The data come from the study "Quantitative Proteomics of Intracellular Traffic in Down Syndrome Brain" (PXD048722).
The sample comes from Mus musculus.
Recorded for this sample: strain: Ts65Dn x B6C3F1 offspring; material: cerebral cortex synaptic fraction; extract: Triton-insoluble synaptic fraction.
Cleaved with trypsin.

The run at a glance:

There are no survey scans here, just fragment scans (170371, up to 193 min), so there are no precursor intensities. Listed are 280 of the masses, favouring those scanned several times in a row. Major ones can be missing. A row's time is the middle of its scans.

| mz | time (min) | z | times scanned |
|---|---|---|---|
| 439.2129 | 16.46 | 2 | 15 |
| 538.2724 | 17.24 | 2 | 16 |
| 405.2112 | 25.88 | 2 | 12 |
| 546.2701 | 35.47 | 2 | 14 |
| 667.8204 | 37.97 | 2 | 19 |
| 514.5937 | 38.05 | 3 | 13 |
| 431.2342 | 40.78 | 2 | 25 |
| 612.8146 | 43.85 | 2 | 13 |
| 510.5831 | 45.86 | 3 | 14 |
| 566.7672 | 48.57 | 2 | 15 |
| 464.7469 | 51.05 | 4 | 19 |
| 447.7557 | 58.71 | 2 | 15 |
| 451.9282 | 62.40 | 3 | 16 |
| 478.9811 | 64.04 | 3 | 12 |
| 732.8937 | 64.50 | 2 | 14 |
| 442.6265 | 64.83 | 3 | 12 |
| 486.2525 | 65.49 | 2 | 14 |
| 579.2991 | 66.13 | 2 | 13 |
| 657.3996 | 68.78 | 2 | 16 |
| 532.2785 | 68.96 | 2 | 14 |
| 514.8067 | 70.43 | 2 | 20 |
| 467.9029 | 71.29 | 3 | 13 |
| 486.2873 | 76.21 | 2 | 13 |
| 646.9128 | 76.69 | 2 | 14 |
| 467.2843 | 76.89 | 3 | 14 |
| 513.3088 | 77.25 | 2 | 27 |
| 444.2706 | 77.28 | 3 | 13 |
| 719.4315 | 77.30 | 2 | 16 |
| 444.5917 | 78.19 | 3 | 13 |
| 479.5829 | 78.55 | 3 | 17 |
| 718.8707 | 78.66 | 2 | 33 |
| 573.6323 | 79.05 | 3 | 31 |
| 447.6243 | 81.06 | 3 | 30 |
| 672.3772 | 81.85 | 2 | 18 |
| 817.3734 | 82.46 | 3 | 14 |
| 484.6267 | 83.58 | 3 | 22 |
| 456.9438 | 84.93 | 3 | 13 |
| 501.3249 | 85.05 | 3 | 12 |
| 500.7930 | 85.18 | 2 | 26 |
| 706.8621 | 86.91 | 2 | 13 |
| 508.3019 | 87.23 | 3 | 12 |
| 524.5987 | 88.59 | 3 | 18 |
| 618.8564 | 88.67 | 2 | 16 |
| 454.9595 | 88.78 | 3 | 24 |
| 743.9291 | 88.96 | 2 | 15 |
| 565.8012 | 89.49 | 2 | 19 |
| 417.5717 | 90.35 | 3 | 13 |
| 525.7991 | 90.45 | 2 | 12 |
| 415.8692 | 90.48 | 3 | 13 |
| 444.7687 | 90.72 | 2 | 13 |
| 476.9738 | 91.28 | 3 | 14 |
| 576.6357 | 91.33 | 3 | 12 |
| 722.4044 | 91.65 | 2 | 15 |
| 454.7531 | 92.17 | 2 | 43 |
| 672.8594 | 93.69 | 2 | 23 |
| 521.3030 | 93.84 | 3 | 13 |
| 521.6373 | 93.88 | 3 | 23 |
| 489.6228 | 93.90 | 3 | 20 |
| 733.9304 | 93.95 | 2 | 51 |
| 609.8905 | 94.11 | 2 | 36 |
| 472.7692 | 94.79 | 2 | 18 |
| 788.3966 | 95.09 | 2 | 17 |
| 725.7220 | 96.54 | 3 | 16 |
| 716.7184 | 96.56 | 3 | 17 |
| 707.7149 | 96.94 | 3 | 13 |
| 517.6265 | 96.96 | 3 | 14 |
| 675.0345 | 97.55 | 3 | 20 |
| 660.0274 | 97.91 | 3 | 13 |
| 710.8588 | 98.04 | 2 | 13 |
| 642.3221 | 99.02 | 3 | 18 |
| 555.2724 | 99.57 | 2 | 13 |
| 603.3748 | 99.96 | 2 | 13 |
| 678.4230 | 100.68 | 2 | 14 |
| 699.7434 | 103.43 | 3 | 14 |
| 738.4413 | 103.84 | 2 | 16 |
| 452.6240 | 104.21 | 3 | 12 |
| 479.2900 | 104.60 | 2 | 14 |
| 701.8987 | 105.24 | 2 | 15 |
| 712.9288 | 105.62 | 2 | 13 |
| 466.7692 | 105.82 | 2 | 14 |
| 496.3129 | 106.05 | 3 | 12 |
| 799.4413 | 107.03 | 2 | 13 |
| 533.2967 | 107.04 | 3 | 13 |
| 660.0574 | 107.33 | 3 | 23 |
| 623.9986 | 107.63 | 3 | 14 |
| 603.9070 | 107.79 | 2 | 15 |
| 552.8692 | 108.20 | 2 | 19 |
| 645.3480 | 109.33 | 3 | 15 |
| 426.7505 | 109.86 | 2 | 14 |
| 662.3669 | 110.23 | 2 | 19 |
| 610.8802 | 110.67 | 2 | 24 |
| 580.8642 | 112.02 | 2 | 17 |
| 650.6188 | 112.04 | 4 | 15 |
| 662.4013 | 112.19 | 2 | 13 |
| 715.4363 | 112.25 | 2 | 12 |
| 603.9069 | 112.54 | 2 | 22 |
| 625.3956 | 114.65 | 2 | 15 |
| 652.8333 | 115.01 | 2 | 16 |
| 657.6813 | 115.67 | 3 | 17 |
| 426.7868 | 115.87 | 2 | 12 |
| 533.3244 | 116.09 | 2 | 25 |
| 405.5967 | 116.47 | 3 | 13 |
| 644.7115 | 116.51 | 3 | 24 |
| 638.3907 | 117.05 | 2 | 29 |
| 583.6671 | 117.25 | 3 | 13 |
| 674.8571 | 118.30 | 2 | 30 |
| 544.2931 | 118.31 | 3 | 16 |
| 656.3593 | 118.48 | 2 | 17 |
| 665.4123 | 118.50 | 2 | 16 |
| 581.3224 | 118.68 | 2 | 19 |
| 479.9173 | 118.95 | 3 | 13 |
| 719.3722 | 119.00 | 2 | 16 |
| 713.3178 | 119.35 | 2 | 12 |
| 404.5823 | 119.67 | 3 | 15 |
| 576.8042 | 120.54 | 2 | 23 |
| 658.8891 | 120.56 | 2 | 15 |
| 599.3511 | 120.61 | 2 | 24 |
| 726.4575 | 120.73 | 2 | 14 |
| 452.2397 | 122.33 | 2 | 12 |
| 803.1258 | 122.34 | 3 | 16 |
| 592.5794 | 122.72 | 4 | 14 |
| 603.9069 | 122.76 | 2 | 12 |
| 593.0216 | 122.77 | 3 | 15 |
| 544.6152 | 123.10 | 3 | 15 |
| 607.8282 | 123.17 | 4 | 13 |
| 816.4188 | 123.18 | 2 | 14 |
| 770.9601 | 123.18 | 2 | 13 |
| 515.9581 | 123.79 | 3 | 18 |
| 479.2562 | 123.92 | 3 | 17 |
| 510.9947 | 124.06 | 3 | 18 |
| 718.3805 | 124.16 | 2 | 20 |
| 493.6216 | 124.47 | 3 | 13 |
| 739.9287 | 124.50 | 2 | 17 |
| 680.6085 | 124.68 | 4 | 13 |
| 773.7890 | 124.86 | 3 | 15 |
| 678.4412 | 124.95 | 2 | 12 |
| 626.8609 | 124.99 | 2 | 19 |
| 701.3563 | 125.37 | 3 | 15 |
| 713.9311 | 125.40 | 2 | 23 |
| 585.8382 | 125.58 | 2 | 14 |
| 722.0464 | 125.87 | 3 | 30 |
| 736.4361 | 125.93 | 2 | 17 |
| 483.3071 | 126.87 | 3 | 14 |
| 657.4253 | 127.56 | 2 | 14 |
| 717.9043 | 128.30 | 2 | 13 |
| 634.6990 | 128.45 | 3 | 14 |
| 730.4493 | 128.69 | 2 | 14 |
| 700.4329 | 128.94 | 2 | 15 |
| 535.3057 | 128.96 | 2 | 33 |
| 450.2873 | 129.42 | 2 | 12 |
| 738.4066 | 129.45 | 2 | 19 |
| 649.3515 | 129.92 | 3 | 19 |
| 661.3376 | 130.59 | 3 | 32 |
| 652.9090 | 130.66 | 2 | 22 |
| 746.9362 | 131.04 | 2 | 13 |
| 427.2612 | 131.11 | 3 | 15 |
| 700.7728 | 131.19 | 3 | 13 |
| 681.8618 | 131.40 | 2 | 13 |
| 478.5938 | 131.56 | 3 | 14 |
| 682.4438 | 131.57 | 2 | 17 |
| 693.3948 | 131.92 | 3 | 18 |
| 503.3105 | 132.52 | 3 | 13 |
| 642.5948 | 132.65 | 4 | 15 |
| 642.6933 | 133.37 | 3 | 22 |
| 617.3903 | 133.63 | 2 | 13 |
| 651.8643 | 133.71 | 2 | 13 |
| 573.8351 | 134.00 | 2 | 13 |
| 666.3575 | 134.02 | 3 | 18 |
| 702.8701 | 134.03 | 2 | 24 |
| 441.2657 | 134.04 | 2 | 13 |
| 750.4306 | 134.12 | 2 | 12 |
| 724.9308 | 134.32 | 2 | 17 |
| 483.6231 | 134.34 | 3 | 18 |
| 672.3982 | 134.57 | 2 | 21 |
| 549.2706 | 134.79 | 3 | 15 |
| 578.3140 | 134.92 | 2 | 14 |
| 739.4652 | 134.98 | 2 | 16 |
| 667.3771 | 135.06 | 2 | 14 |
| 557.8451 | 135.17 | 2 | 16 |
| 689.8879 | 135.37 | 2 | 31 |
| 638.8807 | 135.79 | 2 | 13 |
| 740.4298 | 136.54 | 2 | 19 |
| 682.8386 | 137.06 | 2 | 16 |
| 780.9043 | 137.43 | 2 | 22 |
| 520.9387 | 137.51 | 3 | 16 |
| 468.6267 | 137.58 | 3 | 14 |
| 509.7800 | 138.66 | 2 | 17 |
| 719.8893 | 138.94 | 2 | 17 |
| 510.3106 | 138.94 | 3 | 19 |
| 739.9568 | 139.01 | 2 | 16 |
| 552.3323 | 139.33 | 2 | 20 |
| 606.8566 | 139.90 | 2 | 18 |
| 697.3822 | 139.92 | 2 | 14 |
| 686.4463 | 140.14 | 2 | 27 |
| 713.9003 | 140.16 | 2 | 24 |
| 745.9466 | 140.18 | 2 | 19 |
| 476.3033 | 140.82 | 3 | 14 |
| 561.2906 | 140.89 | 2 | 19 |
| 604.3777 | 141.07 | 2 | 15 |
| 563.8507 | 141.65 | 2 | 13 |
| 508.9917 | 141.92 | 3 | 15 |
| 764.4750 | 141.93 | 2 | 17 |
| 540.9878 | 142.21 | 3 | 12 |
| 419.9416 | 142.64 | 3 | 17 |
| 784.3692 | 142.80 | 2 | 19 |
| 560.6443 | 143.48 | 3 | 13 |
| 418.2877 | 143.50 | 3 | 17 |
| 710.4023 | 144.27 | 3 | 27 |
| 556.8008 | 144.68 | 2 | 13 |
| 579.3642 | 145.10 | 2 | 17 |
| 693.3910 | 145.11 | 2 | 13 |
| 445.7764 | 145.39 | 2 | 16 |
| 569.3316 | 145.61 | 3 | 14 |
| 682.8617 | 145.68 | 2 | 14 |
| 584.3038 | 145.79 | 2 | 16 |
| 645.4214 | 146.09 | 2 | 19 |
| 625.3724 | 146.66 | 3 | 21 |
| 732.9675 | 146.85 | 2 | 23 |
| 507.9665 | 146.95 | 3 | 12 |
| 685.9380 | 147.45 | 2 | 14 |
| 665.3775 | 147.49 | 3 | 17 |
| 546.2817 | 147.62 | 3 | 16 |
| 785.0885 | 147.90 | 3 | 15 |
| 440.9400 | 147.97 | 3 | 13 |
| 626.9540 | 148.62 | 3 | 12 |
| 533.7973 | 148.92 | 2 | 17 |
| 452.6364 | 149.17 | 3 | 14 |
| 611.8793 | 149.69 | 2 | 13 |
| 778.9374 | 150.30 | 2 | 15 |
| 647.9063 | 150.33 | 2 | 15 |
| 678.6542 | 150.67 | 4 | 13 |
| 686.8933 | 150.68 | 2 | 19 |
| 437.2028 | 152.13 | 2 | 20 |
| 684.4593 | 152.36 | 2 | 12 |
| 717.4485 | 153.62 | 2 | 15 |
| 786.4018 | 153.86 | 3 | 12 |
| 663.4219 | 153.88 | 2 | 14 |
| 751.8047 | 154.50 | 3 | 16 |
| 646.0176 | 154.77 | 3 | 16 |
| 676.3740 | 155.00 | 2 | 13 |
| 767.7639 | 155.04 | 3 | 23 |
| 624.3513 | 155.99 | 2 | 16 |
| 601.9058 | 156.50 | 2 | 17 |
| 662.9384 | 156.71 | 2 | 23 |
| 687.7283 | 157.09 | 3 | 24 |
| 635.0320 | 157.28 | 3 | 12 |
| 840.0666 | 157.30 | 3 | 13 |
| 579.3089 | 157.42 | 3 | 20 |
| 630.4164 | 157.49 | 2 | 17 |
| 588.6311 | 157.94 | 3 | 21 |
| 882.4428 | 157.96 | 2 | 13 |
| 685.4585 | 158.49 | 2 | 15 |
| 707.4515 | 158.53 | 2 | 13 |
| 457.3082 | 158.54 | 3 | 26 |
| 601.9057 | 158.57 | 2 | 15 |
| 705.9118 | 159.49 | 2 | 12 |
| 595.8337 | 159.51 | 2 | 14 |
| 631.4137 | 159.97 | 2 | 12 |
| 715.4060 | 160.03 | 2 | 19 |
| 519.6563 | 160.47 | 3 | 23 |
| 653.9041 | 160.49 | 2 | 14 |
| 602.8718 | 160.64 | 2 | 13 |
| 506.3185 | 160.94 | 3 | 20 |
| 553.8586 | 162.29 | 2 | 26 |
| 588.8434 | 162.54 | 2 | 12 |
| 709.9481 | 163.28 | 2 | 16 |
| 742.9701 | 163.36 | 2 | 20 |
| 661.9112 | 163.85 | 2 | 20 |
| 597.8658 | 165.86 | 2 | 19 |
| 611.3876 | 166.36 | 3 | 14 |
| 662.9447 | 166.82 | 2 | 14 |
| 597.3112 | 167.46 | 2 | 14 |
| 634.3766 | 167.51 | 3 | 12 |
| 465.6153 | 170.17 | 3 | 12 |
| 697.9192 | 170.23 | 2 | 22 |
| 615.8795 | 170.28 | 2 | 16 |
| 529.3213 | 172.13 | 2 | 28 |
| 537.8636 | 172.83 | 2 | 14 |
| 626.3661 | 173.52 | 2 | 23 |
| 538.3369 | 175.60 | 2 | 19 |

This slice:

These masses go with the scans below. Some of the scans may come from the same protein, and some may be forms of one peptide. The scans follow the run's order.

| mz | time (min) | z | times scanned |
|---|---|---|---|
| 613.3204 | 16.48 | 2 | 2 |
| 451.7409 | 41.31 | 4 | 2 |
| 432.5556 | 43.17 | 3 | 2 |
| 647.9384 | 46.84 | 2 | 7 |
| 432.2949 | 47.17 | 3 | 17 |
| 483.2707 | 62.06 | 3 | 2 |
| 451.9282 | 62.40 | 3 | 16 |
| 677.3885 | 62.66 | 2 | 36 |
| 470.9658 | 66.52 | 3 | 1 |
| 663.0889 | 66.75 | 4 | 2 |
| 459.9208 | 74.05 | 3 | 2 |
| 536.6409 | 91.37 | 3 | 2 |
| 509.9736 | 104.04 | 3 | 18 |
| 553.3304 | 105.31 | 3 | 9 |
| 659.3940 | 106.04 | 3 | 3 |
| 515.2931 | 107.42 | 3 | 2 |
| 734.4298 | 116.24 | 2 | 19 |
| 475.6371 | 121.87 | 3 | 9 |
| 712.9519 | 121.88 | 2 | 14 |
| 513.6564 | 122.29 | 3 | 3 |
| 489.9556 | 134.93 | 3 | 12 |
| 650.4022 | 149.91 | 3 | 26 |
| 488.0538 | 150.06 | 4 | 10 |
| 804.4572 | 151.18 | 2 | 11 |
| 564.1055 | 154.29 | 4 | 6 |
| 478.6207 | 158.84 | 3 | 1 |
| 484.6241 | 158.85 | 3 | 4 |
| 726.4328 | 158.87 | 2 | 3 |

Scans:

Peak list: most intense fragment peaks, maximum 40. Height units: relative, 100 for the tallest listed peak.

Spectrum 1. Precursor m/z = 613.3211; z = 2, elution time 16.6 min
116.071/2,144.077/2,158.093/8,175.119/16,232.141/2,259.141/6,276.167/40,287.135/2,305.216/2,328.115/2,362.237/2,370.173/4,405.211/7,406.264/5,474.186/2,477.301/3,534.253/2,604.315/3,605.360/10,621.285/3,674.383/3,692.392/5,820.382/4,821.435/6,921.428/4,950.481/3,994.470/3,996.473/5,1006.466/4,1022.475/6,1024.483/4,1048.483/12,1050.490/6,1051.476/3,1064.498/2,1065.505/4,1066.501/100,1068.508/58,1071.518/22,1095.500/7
Ions assigned: 158.093 y1-NH3, 175.119 y1, 259.141 y2-NH3, 276.167 y2, 287.135 int(AQS), 305.216 intact tag, 405.211 y3, 406.264 b1, 474.186 int(QSEE), 477.301 b2, 534.253 y4, 604.315 parent-H2O++, 605.360 b3, 621.285 y5, 674.383 b4-H2O, 692.392 b4, 820.382 y7, 821.435 b5, 950.481 b6
Interpretation: [+304.2071]-TAQSEETR (99%)

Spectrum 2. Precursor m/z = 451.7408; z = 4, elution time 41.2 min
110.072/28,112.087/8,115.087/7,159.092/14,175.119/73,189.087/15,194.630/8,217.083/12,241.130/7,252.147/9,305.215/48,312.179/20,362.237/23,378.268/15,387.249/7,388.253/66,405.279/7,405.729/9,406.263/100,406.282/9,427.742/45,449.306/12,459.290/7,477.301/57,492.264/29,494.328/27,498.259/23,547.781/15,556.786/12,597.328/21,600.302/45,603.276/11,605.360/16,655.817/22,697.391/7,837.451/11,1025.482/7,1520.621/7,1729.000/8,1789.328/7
Against scan 1, the neutral mass is about 578.31 Da heavier. The peaks in common include that scan's b1, b2, b3 and y1.
Ions assigned: 110.072 immonium H, 112.087 immonium R-NH3, 159.092 immonium W, 175.119 y1, 189.087 int(SE-CO), 217.083 int(SE), 305.215 intact tag, 312.179 y2, 378.268 a1, 406.263 b1, 427.742 y6++, 449.306 a2, 459.290 b2-H2O, 477.301 b2, 492.264 y7++, 498.259 y3, 547.781 y8-H2O++, 556.786 y8++, 597.328 y4, 600.302 y9++, 605.360 b3, 655.817 y10-NH3++, 837.451 y6-NH3
Interpretation: [+304.2071]-TAQSEETRVWHR (99%)

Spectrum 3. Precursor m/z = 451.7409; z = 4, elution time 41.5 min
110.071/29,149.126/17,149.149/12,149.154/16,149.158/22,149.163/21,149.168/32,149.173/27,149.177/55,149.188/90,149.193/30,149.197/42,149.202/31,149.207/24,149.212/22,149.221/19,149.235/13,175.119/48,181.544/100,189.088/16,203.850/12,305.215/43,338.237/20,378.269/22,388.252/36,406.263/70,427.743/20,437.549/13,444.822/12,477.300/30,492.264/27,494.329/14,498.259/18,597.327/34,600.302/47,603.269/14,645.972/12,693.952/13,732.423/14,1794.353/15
The same precursor as scan 2 and at about the same time. The peaks in common include scan 2's b1, b2, y1, y3, y4, y6++, y7++ and y9++.
Ions assigned: 110.071 immonium H, 175.119 y1, 305.215 intact tag, 378.269 a1, 406.263 b1, 427.743 y6++, 477.300 b2, 492.264 y7++, 498.259 y3, 597.327 y4, 600.302 y9++
Interpretation: [+304.2071]-TAQSEETRVWHR (99%)

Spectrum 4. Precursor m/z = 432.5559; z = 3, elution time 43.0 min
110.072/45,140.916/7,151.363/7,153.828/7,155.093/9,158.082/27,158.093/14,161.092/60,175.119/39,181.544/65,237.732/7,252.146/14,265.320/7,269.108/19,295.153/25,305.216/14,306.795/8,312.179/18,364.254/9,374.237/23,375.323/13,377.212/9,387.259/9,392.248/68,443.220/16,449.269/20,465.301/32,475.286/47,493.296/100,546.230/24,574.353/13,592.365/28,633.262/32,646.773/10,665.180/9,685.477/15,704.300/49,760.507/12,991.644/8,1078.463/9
Ions assigned: 110.072 immonium H, 158.093 y1-NH3, 175.119 y1, 269.108 int(MH), 295.153 y2-NH3, 305.216 intact tag, 312.179 y2, 364.254 a1, 392.248 b1, 443.220 y3, 465.301 a2, 475.286 b2-H2O, 493.296 b2, 546.230 y4, 574.353 b3-H2O, 592.365 b3, 633.262 y5, 704.300 y6
Interpretation: [+304.2071]-STVASCMHR (99%)

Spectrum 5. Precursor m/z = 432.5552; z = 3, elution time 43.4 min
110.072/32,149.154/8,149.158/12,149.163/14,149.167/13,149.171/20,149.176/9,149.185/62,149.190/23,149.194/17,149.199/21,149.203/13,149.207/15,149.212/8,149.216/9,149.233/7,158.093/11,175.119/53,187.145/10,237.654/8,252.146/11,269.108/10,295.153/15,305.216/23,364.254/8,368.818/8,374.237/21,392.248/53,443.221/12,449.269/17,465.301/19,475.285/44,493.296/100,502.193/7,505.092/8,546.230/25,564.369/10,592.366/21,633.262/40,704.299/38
The same precursor as scan 4 and at about the same time. Shared peaks include that scan's b1, b2, b3, y1, y3, y4, y5 and y6.
Ions assigned: 110.072 immonium H, 158.093 y1-NH3, 175.119 y1, 269.108 int(MH), 295.153 y2-NH3, 305.216 intact tag, 364.254 a1, 392.248 b1, 443.221 y3, 465.301 a2, 475.285 b2-H2O, 493.296 b2, 546.230 y4, 564.369 a3, 592.366 b3, 633.262 y5, 704.299 y6
Interpretation: [+304.2071]-STVASCMHR (99%)

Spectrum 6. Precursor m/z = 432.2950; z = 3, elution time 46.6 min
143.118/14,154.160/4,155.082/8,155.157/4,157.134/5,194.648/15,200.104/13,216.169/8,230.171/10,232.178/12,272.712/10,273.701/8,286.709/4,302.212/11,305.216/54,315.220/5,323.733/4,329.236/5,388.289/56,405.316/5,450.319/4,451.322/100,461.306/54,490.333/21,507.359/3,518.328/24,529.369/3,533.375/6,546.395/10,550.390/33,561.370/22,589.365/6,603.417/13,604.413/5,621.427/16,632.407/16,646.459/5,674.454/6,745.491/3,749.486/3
Ions assigned: 200.104 int(GAA), 273.701 b2++, 302.212 b3++, 305.216 intact tag, 451.322 y1, 529.369 b2-NH3, 546.395 b2, 550.390 y2, 561.370 int(K[+304.2071]GA), 603.417 b3, 621.427 y3, 632.407 int(K[+304.2071]GAA), 646.459 a4, 674.454 b4, 745.491 b5, 749.486 y5
Interpretation: LK[+304.2071]GAAVK[+304.2071] (95%)

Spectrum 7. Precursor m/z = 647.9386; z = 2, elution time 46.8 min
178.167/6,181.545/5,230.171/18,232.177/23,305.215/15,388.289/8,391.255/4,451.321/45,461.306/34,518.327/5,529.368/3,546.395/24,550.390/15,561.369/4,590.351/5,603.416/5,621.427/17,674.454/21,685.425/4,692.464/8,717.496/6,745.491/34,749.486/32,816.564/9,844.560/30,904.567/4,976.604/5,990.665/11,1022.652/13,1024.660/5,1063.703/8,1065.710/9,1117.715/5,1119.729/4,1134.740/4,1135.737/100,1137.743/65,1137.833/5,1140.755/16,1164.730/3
The same neutral mass as scan 6, in a different charge state and at about the same time. Recurring here: scan 6's b2, b3, b4, b5, y1, y2, y3 and y5.
Ions assigned: 305.215 intact tag, 451.321 y1, 529.368 b2-NH3, 546.395 b2, 550.390 y2, 561.369 int(K[+304.2071]GA), 603.416 b3, 621.427 y3, 674.454 b4, 692.464 y4, 717.496 a5, 745.491 b5, 749.486 y5, 816.564 a6, 844.560 b6
Interpretation: LK[+304.2071]GAAVK[+304.2071] (99%)

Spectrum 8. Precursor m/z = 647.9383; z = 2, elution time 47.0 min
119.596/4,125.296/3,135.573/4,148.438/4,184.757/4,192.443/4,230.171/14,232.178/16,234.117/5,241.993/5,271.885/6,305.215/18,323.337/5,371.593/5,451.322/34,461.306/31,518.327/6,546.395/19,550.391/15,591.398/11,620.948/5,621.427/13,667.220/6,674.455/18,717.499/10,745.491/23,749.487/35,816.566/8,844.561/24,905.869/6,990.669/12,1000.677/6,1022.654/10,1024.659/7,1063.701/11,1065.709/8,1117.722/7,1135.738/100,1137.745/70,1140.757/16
The same precursor as scan 7 and at about the same time. The peaks in common include that scan's b2, b4, b5, b6, y1, y2, y3 and y5.
Ions assigned: 305.215 intact tag, 451.322 y1, 546.395 b2, 550.391 y2, 591.398 y6++, 621.427 y3, 674.455 b4, 717.499 a5, 745.491 b5, 749.487 y5, 816.566 a6, 844.561 b6
Interpretation: LK[+304.2071]GAAVK[+304.2071] (98%)

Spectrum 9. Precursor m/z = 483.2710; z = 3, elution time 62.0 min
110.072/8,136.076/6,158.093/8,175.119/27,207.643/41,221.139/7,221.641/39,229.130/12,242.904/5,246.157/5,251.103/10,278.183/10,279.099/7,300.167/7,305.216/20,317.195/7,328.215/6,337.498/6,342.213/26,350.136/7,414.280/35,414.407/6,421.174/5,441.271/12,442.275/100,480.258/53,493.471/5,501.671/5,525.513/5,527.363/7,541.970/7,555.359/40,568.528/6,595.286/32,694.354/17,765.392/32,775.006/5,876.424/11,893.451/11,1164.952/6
Ions assigned: 110.072 immonium H, 136.076 immonium Y, 158.093 y1-NH3, 175.119 y1, 221.641 b1++, 229.130 y2-NH3, 246.157 y2, 251.103 int(DY-CO), 278.183 b2++, 279.099 int(DY), 300.167 y3-NH3, 305.216 intact tag, 317.195 y3, 342.213 b3++, 350.136 int(DYA), 414.280 a1, 421.174 int(DYAA), 442.275 b1, 480.258 y4, 527.363 a2, 555.359 b2, 595.286 y5, 694.354 y6, 765.392 y7, 876.424 y8-NH3, 893.451 y8
Interpretation: [+304.2071]-HLQAVDYAAR (99%)

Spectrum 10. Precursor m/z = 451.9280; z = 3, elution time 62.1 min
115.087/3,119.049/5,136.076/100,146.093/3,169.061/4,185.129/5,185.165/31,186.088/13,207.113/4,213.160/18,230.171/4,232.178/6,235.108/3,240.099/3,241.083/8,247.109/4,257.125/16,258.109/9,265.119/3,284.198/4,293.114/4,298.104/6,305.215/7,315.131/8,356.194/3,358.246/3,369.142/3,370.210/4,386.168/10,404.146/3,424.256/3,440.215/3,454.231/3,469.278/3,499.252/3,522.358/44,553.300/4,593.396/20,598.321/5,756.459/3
Ions assigned: 136.076 immonium Y, 185.129 int(LA), 185.165 a2, 186.088 int(GQ), 207.113 int(YA-CO), 213.160 b2, 235.108 int(YA), 240.099 int(QE-H2O), 257.125 int(AGQ), 258.109 int(QE), 265.119 int(EY-CO), 284.198 b3, 293.114 int(EY), 305.215 intact tag, 315.131 int(GQE), 370.210 int(LAGQ), 386.168 int(AGQE), 469.278 b5, 522.358 y2, 593.396 y3, 598.321 b6, 756.459 y4
Interpretation: VLAGQEYAAK[+304.2071] (99%)

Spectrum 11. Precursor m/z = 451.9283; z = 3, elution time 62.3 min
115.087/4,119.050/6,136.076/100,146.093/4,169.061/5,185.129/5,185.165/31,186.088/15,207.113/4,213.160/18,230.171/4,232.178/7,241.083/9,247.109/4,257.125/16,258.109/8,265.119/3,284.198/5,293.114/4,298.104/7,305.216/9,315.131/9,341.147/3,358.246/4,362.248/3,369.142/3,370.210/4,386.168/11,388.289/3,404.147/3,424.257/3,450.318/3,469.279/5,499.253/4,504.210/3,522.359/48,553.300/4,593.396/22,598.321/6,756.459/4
The same precursor as scan 10 and at about the same time. Recurring here: scan 10's b2, b3, b5, b6, y2, y3 and y4.
Ions assigned: 136.076 immonium Y, 185.129 int(LA), 185.165 a2, 186.088 int(GQ), 213.160 b2, 257.125 int(AGQ), 258.109 int(QE), 265.119 int(EY-CO), 284.198 b3, 293.114 int(EY), 305.216 intact tag, 315.131 int(GQE), 370.210 int(LAGQ), 386.168 int(AGQE), 469.279 b5, 522.359 y2, 593.396 y3, 598.321 b6, 756.459 y4
Interpretation: VLAGQEYAAK[+304.2071] (99%)

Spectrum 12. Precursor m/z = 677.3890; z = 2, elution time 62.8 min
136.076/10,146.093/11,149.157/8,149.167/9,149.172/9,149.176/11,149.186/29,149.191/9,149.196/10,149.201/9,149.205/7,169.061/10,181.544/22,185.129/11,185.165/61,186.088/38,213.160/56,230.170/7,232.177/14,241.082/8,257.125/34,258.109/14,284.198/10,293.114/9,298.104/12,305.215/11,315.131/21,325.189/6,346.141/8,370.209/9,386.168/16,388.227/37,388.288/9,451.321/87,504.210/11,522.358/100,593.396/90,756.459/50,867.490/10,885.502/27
The same neutral mass as scan 11, in a different charge state. Shared peaks include scan 11's b2, b3, y2, y3 and y4.
Ions assigned: 136.076 immonium Y, 185.129 int(LA), 185.165 a2, 186.088 int(GQ), 213.160 b2, 257.125 int(AGQ), 258.109 int(QE), 284.198 b3, 293.114 int(EY), 305.215 intact tag, 315.131 int(GQE), 370.209 int(LAGQ), 386.168 int(AGQE), 451.321 y1, 522.358 y2, 593.396 y3, 756.459 y4, 867.490 y5-H2O, 885.502 y5
Interpretation: VLAGQEYAAK[+304.2071] (99%)

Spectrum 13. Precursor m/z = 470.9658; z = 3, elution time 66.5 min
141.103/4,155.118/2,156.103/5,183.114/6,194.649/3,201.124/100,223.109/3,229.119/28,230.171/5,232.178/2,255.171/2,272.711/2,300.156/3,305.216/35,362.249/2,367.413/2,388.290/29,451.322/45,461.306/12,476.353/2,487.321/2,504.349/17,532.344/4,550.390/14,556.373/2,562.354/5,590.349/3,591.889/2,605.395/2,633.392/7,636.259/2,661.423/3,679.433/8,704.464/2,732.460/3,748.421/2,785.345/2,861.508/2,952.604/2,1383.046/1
Ions assigned: 201.124 a2, 229.119 b2, 300.156 b3, 305.216 intact tag, 451.322 y1, 476.353 int(AK[+304.2071]-CO), 504.349 int(AK[+304.2071]), 550.390 y2, 556.373 y4++, 562.354 int(K[+304.2071]E), 591.889 y5++, 633.392 int(AK[+304.2071]E), 661.423 y3-H2O, 679.433 y3, 704.464 a4, 732.460 b4, 861.508 b5
Interpretation: DIAK[+304.2071]EVK[+304.2071] (99%)

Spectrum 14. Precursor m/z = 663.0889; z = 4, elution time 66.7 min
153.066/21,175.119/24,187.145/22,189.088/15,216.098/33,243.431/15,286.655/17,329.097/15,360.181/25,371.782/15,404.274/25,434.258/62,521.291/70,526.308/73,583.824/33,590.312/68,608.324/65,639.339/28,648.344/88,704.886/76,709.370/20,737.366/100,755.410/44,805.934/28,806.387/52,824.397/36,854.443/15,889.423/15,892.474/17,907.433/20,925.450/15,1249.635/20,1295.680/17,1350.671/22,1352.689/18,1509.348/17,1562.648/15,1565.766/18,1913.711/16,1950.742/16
Ions assigned: 175.119 y1, 189.088 int(ST), 216.098 int(TN), 404.274 y4++, 434.258 b1, 521.291 b2, 526.308 y6++, 583.824 y7++, 590.312 b3-H2O, 608.324 b3, 639.339 y8-H2O++, 648.344 y8++, 704.886 y9++, 709.370 a4, 737.366 b4, 755.410 y10++, 805.934 y11++, 806.387 b5-H2O, 824.397 b5, 854.443 y12-NH3++, 907.433 b6-H2O, 925.450 b6, 1295.680 y8
Interpretation: [+304.2071]-ESSESTNTTIEDEDTK[+304.2071]VR (99%)

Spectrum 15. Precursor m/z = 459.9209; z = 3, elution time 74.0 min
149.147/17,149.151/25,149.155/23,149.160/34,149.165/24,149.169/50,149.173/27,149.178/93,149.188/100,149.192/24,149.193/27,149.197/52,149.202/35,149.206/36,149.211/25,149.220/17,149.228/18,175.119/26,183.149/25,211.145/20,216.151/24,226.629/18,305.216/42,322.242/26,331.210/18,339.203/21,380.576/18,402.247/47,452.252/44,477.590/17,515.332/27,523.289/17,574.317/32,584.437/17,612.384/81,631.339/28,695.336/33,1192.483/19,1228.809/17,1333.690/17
Ions assigned: 175.119 y1, 305.216 intact tag, 331.210 y3, 339.203 int(GAPL), 402.247 y4, 452.252 b1, 515.332 y5, 523.289 b2, 574.317 b3-CH4SO, 612.384 y6, 631.339 b4-CH4SO, 695.336 b4
Interpretation: [+304.2071]-M[+15.9949]ADGAPLAGVR (99%)

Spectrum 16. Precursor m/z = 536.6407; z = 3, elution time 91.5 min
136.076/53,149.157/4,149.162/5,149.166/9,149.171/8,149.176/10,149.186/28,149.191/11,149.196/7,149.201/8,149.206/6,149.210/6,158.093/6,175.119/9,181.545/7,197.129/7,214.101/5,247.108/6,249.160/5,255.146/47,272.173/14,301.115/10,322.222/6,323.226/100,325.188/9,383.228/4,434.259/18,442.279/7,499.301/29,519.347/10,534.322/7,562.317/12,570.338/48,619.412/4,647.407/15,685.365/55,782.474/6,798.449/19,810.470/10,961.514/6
Ions assigned: 136.076 immonium Y, 158.093 y1-NH3, 175.119 y1, 255.146 y2-NH3, 272.173 y2, 301.115 int(DAGG), 325.188 int(GGIP), 442.279 y4, 499.301 y5, 519.347 b2, 570.338 y6, 619.412 a3, 647.407 b3, 685.365 y7, 782.474 a4, 798.449 y8, 810.470 b4, 961.514 y9
Interpretation: [+304.2071]-ITQYLDAGGIPR (99%)

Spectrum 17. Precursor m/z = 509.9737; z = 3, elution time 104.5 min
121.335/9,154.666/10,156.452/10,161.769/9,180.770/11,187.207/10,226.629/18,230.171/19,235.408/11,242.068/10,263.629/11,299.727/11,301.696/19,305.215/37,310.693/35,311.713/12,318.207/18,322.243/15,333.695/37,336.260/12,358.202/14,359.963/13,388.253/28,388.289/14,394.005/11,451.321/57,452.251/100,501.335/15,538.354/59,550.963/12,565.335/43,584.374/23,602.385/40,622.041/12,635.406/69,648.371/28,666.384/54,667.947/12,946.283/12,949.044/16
Ions assigned: 305.215 intact tag, 318.207 y3++, 451.321 y1, 452.251 b1, 501.335 b2-CH4SO, 538.354 y2, 565.335 b2, 602.385 b3-CH4SO, 635.406 y3, 648.371 b3-H2O, 666.384 b3
Interpretation: [+304.2071]-M[+15.9949]LTINPSK[+304.2071] (99%)

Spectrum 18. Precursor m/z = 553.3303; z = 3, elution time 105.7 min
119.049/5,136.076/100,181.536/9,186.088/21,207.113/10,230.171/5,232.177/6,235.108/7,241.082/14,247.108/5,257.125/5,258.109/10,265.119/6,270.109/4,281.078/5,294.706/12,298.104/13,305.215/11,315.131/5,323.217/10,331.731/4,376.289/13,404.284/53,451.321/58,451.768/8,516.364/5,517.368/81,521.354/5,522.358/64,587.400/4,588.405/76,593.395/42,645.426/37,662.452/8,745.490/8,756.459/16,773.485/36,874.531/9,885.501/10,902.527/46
Compared with scan 12, the neutral mass is about 304.21 Da heavier. The peaks in common include scan 12's y1, y2, y3, y4 and y5. Shifted by that mass: that scan's b2 to 517.368, b3 to 588.405.
Ions assigned: 136.076 immonium Y, 186.088 int(GQ), 207.113 int(YA-CO), 235.108 int(YA), 257.125 int(AGQ), 258.109 int(QE), 305.215 intact tag, 315.131 int(GQE), 376.289 a1, 404.284 b1, 451.321 y1, 517.368 b2, 522.358 y2, 588.405 b3, 593.395 y3, 645.426 b4, 745.490 a5, 756.459 y4, 773.485 b5, 874.531 a6, 885.501 y5, 902.527 b6
Interpretation: [+304.2071]-VLAGQEYAAK[+304.2071] (99%)

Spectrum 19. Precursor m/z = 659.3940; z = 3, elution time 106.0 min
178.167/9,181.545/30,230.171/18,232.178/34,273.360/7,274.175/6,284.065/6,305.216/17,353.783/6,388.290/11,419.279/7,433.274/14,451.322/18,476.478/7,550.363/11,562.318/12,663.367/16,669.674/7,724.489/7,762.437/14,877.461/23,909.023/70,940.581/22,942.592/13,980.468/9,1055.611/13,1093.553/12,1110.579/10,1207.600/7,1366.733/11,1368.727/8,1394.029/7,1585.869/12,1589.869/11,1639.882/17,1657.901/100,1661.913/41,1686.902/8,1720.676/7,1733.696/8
Ions assigned: 305.216 intact tag, 433.274 b1, 451.322 y1, 550.363 y4++, 562.318 b2, 663.367 b3, 762.437 b4, 877.461 b5, 980.468 b6, 1093.553 b7
Interpretation: [+304.2071]-QETVDCLK[+304.2071]K[+304.2071] (99%)

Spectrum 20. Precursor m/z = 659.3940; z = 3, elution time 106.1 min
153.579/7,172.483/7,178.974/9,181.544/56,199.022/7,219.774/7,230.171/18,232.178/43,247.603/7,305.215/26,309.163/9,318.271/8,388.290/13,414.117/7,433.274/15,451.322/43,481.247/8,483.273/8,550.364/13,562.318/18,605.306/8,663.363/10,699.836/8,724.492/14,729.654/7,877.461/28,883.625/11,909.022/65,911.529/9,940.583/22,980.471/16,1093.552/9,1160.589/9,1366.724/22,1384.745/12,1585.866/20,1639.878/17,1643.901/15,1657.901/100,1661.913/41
The same precursor as scan 19 and at about the same time. Recurring here: that scan's b1, b2, b3, b5, b6, b7, y1 and y4++.
Ions assigned: 305.215 intact tag, 433.274 b1, 451.322 y1, 550.364 y4++, 562.318 b2, 663.363 b3, 877.461 b5, 883.625 y2, 980.471 b6, 1093.552 b7
Interpretation: [+304.2071]-QETVDCLK[+304.2071]K[+304.2071] (99%)

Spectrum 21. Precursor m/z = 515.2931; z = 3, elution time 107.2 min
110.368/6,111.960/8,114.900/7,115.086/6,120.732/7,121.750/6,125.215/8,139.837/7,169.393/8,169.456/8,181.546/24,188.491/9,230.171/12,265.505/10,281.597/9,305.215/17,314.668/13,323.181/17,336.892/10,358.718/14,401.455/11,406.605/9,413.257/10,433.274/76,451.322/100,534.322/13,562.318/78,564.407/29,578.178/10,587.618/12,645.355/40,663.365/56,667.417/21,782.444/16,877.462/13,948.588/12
Against scan 19, the neutral mass is about 432.30 Da lighter. Recurring here: that scan's b1, b2, b3, b5 and y1.
Ions assigned: 305.215 intact tag, 433.274 b1, 451.322 y1, 534.322 a2, 562.318 b2, 564.407 y2, 645.355 b3-H2O, 663.365 b3, 667.417 y3, 782.444 y4, 877.462 b5
Interpretation: [+304.2071]-QETVDCLK[+304.2071] (99%)

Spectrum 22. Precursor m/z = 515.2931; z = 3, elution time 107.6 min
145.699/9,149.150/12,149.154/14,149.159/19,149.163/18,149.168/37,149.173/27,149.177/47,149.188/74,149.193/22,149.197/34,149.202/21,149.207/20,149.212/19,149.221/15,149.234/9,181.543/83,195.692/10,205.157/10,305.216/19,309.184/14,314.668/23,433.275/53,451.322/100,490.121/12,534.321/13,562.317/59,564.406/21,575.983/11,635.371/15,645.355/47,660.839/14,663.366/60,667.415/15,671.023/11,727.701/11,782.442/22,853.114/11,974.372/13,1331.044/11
The same precursor as scan 21 and at about the same time. Recurring here: scan 21's b1, b2, b3, y1, y2, y3 and y4.
Ions assigned: 305.216 intact tag, 433.275 b1, 451.322 y1, 534.321 a2, 562.317 b2, 564.406 y2, 635.371 a3, 645.355 b3-H2O, 663.366 b3, 667.415 y3, 782.442 y4
Interpretation: [+304.2071]-QETVDCLK[+304.2071] (99%)

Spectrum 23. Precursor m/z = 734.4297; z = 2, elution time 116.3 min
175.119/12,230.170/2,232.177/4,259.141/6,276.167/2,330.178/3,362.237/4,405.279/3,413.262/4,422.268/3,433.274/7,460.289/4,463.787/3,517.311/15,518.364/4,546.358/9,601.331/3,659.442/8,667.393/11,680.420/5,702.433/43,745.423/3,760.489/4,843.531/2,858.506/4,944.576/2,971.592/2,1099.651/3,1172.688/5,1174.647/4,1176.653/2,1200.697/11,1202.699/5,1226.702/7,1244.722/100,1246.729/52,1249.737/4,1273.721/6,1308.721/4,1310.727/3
Ions assigned: 175.119 y1, 259.141 y2-NH3, 276.167 y2, 330.178 y3-NH3, 362.237 b1, 405.279 a2, 433.274 b2, 460.289 y4, 518.364 a3, 546.358 b3, 659.442 b4, 702.433 parent-CH4SO++, 745.423 y7-CH4SO, 760.489 b5, 843.531 b6-H2O, 858.506 y8-CH4SO, 944.576 b7-CH4SO, 971.592 y9-CH4SO
Interpretation: [+304.2071]-GAILTTM[+15.9949]LATR (99%)

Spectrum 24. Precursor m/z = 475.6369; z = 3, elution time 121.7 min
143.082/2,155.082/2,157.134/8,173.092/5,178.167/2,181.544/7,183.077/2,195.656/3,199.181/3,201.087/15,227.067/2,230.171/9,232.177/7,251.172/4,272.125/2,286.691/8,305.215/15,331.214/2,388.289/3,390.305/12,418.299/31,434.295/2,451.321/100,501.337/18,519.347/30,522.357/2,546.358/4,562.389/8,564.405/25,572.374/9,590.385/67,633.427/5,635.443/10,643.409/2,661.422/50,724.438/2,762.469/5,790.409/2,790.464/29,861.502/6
Ions assigned: 143.082 int(AA), 155.082 int(TA-H2O), 173.092 int(TA), 183.077 int(AE-H2O), 201.087 int(AE), 272.125 int(AAE), 305.215 intact tag, 390.305 a1, 418.299 b1, 434.295 y1-NH3, 451.321 y1, 501.337 b2-H2O, 519.347 b2, 562.389 a3, 564.405 y2, 572.374 b3-H2O, 590.385 b3, 633.427 a4, 635.443 y3, 643.409 b4-H2O, 661.422 b4, 762.469 a5, 790.464 b5, 861.502 b6
Interpretation: [+304.2071]-ITAAEALK[+304.2071] (99%)

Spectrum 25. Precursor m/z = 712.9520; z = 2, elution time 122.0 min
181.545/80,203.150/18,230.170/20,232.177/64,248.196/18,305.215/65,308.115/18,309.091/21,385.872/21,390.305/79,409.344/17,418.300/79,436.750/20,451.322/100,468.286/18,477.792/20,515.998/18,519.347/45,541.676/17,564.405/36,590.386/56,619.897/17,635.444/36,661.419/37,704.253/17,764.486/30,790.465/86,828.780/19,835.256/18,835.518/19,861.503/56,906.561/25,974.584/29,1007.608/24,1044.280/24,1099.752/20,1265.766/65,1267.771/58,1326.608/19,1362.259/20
The same neutral mass as scan 24, at another charge and at about the same time. Recurring here: that scan's b2, b3, b4, b5, b6, y1, y2 and y3.
Ions assigned: 305.215 intact tag, 390.305 a1, 418.300 b1, 451.322 y1, 519.347 b2, 564.405 y2, 590.386 b3, 635.444 y3, 661.419 b4, 764.486 y4, 790.465 b5, 835.518 y5, 861.503 b6, 906.561 y6, 974.584 b7, 1007.608 y7
Interpretation: [+304.2071]-ITAAEALK[+304.2071] (99%)

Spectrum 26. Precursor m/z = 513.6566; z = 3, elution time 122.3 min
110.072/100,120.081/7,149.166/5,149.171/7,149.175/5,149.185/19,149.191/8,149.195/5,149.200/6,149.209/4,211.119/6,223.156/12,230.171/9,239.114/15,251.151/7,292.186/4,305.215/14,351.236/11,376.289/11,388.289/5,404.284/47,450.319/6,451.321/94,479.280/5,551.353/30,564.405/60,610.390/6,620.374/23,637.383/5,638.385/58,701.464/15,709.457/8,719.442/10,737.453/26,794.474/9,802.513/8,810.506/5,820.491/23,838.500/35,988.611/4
Ions assigned: 110.072 immonium H, 120.081 immonium F, 211.119 int(TH-CO), 223.156 int(HI-CO), 239.114 int(TH), 251.151 int(HI), 305.215 intact tag, 351.236 y3++, 376.289 a1, 404.284 b1, 451.321 y1, 479.280 b6-H2O++, 551.353 b2, 564.405 y2, 610.390 a3, 620.374 b3-H2O, 638.385 b3, 701.464 y3, 709.457 a4, 719.442 b4-H2O, 737.453 b4, 802.513 y4, 810.506 a5, 820.491 b5-H2O, 838.500 b5, 988.611 y6
Interpretation: [+304.2071]-VFSVTHIK[+304.2071] (99%)

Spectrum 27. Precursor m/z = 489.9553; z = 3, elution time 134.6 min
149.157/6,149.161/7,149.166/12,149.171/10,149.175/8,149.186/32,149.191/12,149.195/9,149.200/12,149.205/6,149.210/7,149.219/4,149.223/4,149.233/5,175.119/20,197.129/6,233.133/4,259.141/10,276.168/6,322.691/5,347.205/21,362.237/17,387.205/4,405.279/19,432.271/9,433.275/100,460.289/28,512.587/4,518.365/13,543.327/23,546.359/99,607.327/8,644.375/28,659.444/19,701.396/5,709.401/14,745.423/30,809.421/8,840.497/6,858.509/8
Same neutral mass as scan 23, at another charge, but 18 min later. Shared peaks include scan 23's b1, b2, b3, b4, y1, y2 and y4.
Ions assigned: 175.119 y1, 259.141 y2-NH3, 276.168 y2, 347.205 y3, 362.237 b1, 405.279 a2, 433.275 b2, 460.289 y4, 518.365 a3, 543.327 y5-CH4SO, 546.359 b3, 607.327 y5, 644.375 y6-CH4SO, 659.444 b4, 745.423 y7-CH4SO, 809.421 y7, 858.509 y8-CH4SO
Interpretation: [+304.2071]-GAILTTM[+15.9949]LATR (99%)

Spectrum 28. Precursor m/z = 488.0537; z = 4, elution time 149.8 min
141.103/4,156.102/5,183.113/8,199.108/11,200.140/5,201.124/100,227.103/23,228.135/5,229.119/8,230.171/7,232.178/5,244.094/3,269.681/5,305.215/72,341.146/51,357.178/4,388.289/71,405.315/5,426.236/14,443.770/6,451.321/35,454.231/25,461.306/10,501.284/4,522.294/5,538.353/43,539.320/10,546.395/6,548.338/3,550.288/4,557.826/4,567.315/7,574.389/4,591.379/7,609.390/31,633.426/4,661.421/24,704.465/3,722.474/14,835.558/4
Ions assigned: 199.108 int(PE-CO), 200.140 int(NL-CO), 201.124 a2, 227.103 int(PE), 228.135 int(NL), 229.119 b2, 244.094 int(EN), 269.681 y2++, 305.215 intact tag, 341.146 int(PEN), 357.178 int(ENL), 451.321 y1, 454.231 int(PENL), 501.284 b6++, 538.353 y2, 546.395 int(LK[+304.2071]), 557.826 b7++, 567.315 int(PENLL), 591.379 y3-H2O, 609.390 y3, 633.426 a3, 661.421 b3, 704.465 y4-H2O, 722.474 y4, 835.558 y5
Interpretation: DLK[+304.2071]PENLLLASK[+304.2071] (99%)

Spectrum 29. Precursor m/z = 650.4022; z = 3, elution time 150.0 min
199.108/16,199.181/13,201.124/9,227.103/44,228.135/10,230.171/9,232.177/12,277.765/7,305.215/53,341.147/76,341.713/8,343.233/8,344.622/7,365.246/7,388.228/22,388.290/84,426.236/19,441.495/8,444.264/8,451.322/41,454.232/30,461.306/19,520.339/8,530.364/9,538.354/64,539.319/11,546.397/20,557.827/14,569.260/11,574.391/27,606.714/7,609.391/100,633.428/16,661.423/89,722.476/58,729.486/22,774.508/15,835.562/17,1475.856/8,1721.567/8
Same neutral mass as scan 28, at another charge and at about the same time. Shared peaks include that scan's b3, b7++, y1, y2, y3, y4 and y5.
Ions assigned: 199.108 int(PE-CO), 201.124 a2, 227.103 int(PE), 228.135 int(NL), 305.215 intact tag, 341.147 int(PEN), 444.264 b5++, 451.322 y1, 454.232 int(PENL), 520.339 y2-H2O, 530.364 int(K[+304.2071]P), 538.354 y2, 546.397 int(LK[+304.2071]), 557.827 b7++, 609.391 y3, 633.428 a3, 661.423 b3, 722.476 y4, 835.562 y5
Interpretation: DLK[+304.2071]PENLLLASK[+304.2071] (99%)

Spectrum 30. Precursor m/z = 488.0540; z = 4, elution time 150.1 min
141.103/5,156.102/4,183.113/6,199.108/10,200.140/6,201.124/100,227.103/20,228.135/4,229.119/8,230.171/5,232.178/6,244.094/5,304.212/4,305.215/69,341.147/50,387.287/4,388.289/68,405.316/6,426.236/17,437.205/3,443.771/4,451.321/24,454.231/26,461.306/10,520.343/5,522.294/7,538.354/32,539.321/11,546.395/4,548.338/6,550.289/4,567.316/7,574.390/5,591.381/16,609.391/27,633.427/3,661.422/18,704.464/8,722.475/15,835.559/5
The same precursor as scan 28 and at about the same time. Shared peaks include that scan's b2, b3, y1, y2, y3, y4 and y5.
Ions assigned: 199.108 int(PE-CO), 200.140 int(NL-CO), 201.124 a2, 227.103 int(PE), 228.135 int(NL), 229.119 b2, 244.094 int(EN), 305.215 intact tag, 341.147 int(PEN), 451.321 y1, 454.231 int(PENL), 520.343 y2-H2O, 538.354 y2, 546.395 int(LK[+304.2071]), 567.316 int(PENLL), 591.381 y3-H2O, 609.391 y3, 633.427 a3, 661.422 b3, 704.464 y4-H2O, 722.475 y4, 835.559 y5
Interpretation: DLK[+304.2071]PENLLLASK[+304.2071] (99%)

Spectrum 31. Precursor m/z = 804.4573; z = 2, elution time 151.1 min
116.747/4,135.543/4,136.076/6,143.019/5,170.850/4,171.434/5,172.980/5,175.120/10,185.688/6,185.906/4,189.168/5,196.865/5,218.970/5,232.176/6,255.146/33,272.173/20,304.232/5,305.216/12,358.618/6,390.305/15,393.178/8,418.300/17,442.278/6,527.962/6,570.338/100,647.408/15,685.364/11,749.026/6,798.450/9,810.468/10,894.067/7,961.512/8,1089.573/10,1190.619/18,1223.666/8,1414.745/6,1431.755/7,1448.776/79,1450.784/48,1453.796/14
The same neutral mass as scan 16, in a different charge state, but 60 min later. Recurring here: scan 16's b4, y1, y2, y4, y6, y7, y8 and y9.
Ions assigned: 136.076 immonium Y, 175.120 y1, 255.146 y2-NH3, 272.173 y2, 305.216 intact tag, 390.305 a1, 393.178 int(TQY), 418.300 b1, 442.278 y4, 570.338 y6, 647.408 b3, 685.364 y7, 798.450 y8, 810.468 b4, 961.512 y9, 1089.573 y10, 1190.619 y11, 1223.666 b9
Interpretation: [+304.2071]-ITQYLDAGGIPR (99%)

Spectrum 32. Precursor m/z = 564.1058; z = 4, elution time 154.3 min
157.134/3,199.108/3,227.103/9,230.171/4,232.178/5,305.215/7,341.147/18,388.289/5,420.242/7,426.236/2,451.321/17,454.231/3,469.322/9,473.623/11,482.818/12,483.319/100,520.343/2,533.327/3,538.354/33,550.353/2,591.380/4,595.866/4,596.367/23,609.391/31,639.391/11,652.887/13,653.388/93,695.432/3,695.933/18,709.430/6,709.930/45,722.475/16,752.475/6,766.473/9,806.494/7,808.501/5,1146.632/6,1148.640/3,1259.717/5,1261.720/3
Relative to scan 30, the neutral mass is about 304.21 Da heavier. Shared peaks include that scan's y1, y2, y3 and y4. Moved by the same mass: scan 30's b2 to 533.327.
Ions assigned: 199.108 int(PE-CO), 227.103 int(PE), 305.215 intact tag, 341.147 int(PEN), 420.242 b1, 451.321 y1, 454.231 int(PENL), 483.319 b3++, 520.343 y2-H2O, 533.327 b2, 538.354 y2, 591.380 y3-H2O, 596.367 b5++, 609.391 y3, 653.388 b6++, 709.930 b7++, 722.475 y4, 766.473 b8++
Interpretation: [+304.2071]-DLK[+304.2071]PENLLLASK[+304.2071] (99%)

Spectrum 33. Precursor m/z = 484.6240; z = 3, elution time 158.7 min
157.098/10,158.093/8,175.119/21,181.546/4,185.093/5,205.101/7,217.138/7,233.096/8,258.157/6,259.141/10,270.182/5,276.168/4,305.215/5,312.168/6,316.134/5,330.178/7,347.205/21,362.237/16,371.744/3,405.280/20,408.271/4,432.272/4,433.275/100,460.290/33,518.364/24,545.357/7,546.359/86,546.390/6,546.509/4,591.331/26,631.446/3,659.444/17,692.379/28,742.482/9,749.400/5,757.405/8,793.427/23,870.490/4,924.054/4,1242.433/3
Compared with scan 27, this peptide measures about 15.99 Da lighter. Shared peaks include scan 27's b1, b2, b3, b4, y1, y2, y3 and y4. Shifted by that mass: scan 27's y5 to 591.331, y7 to 793.427.
Ions assigned: 158.093 y1-NH3, 175.119 y1, 205.101 int(TM-CO), 233.096 int(TM), 258.157 y2-H2O, 259.141 y2-NH3, 276.168 y2, 305.215 intact tag, 330.178 y3-NH3, 347.205 y3, 362.237 b1, 405.280 a2, 433.275 b2, 460.290 y4, 518.364 a3, 546.359 b3, 591.331 y5, 631.446 a4, 659.444 b4, 692.379 y6, 742.482 b5-H2O, 793.427 y7
Interpretation: [+304.2071]-GAILTTMLATR (99%)

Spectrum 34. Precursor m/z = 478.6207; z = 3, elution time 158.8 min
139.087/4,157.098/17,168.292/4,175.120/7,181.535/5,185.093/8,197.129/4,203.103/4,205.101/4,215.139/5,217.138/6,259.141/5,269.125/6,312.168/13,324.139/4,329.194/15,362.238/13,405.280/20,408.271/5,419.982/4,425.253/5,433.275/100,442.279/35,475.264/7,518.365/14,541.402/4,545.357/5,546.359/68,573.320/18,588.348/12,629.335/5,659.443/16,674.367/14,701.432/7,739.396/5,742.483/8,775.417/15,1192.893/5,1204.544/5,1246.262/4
Against scan 33, the neutral mass is about 18.01 Da lighter. Recurring here: scan 33's b1, b2, b3, b4 and y1. Shifted by that mass: that scan's y3 to 329.194, y4 to 442.279, y5 to 573.320, y6 to 674.367, y7 to 775.417.
Ions assigned: 175.120 y1, 185.093 int(TT-H2O), 197.129 int(LT-H2O), 203.103 int(TT), 215.139 int(LT), 312.168 y3-NH3, 329.194 y3, 362.238 b1, 405.280 a2, 425.253 y4-NH3, 433.275 b2, 442.279 y4, 518.365 a3, 546.359 b3, 573.320 y5, 659.443 b4, 674.367 y6, 742.483 b5-H2O, 775.417 y7
Interpretation: [+304.2071]-GAILTTMLAT[-18.0106]R (70%); something else (30%)

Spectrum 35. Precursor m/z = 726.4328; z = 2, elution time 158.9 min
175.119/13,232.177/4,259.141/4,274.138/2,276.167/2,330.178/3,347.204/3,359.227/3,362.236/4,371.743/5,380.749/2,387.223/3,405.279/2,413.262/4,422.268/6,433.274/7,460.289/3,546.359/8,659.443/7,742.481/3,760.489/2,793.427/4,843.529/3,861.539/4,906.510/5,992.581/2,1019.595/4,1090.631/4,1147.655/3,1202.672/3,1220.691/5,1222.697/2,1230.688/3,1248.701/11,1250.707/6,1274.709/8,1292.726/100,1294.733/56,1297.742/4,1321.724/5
Same neutral mass as scan 33, at another charge and at about the same time. Shared peaks include that scan's b2, b3, b4, y1, y2, y3, y4 and y7.
Ions assigned: 175.119 y1, 259.141 y2-NH3, 276.167 y2, 330.178 y3-NH3, 347.204 y3, 362.236 b1, 405.279 a2, 433.274 b2, 460.289 y4, 546.359 b3, 659.443 b4, 742.481 b5-H2O, 760.489 b5, 793.427 y7, 843.529 b6-H2O, 861.539 b6, 906.510 y8, 992.581 b7, 1019.595 y9, 1090.631 y10
Interpretation: [+304.2071]-GAILTTMLATR (99%)

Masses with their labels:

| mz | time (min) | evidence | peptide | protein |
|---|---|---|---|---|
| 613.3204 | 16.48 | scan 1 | [+304.2071]-TAQSEETR | Camk2a |
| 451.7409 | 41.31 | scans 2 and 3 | [+304.2071]-TAQSEETRVWHR | Camk2a |
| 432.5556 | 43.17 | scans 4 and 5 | [+304.2071]-STVASCMHR | Camk2a |
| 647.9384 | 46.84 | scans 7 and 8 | LK[+304.2071]GAAVK[+304.2071] | Camk2a |
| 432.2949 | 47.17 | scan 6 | LK[+304.2071]GAAVK[+304.2071] | Camk2a |
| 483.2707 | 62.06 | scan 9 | [+304.2071]-HLQAVDYAAR | Sv2a |
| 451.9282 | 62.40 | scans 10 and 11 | VLAGQEYAAK[+304.2071] | Camk2a |
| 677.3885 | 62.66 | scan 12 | VLAGQEYAAK[+304.2071] | Camk2a |
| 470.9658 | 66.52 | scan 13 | DIAK[+304.2071]EVK[+304.2071] | Sv2a (or a close relative) |
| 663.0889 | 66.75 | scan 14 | [+304.2071]-ESSESTNTTIEDEDTK[+304.2071]VR | Camk2a |
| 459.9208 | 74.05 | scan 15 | [+304.2071]-M[+15.9949]ADGAPLAGVR | Sv2a |
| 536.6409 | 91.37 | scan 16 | [+304.2071]-ITQYLDAGGIPR | Camk2a |
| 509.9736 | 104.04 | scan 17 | [+304.2071]-M[+15.9949]LTINPSK[+304.2071] | Camk2a |
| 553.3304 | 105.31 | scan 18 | [+304.2071]-VLAGQEYAAK[+304.2071] | Camk2a |
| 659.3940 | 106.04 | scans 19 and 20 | [+304.2071]-QETVDCLK[+304.2071]K[+304.2071] | Camk2a (or a close relative) |
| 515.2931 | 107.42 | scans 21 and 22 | [+304.2071]-QETVDCLK[+304.2071] | Camk2a (or a close relative) |
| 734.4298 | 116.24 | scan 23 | [+304.2071]-GAILTTM[+15.9949]LATR | Camk2a (or a close relative) |
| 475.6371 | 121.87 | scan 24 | [+304.2071]-ITAAEALK[+304.2071] | Camk2a |
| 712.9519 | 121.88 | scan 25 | [+304.2071]-ITAAEALK[+304.2071] | Camk2a |
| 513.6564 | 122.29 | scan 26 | [+304.2071]-VFSVTHIK[+304.2071] | Sv2a |
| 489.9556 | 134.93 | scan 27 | [+304.2071]-GAILTTM[+15.9949]LATR | Camk2a (or a close relative) |
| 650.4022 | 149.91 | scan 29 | DLK[+304.2071]PENLLLASK[+304.2071] | Camk2a (or a close relative) |
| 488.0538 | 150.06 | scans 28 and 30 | DLK[+304.2071]PENLLLASK[+304.2071] | Camk2a (or a close relative) |
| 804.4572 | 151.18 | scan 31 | [+304.2071]-ITQYLDAGGIPR | Camk2a |
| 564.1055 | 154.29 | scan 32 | [+304.2071]-DLK[+304.2071]PENLLLASK[+304.2071] | Camk2a (or a close relative) |
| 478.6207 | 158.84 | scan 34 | [+304.2071]-GAILTTMLAT[-18.0106]R (uncertain) | Camk2a (or a close relative), if the peptide is right |
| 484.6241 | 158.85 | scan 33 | [+304.2071]-GAILTTMLATR | Camk2a (or a close relative) |
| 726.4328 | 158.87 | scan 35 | [+304.2071]-GAILTTMLATR | Camk2a (or a close relative) |

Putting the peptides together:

- Scans 1, 2, 3, 4, 5, 6, 7, 8, 10, 11, 12, 14, 16, 17, 18, 19, 20, 21, 22, 23, 24, 25, 27, 28, 29, 30, 31, 32, 33 and 35: 13 peptides of Calcium/calmodulin-dependent protein kinase type II subunit alpha (Camk2a, P11798). These scans cover residues 33-42, 135-153, 251-258, 260-267, 275-292, 301-311, 329-346 and 434-457 of its 478 residues. 4 of the peptides could also come from a close relative. Scan 34 may belong here too.
- Scans 9, 13, 15 and 26: 4 peptides of Synaptic vesicle glycoprotein 2A (Sv2a, Q9JIS5). These scans cover residues 17-23, 113-123, 391-398 and 474-483 of its 742 residues. 1 of the peptides could also come from a close relative.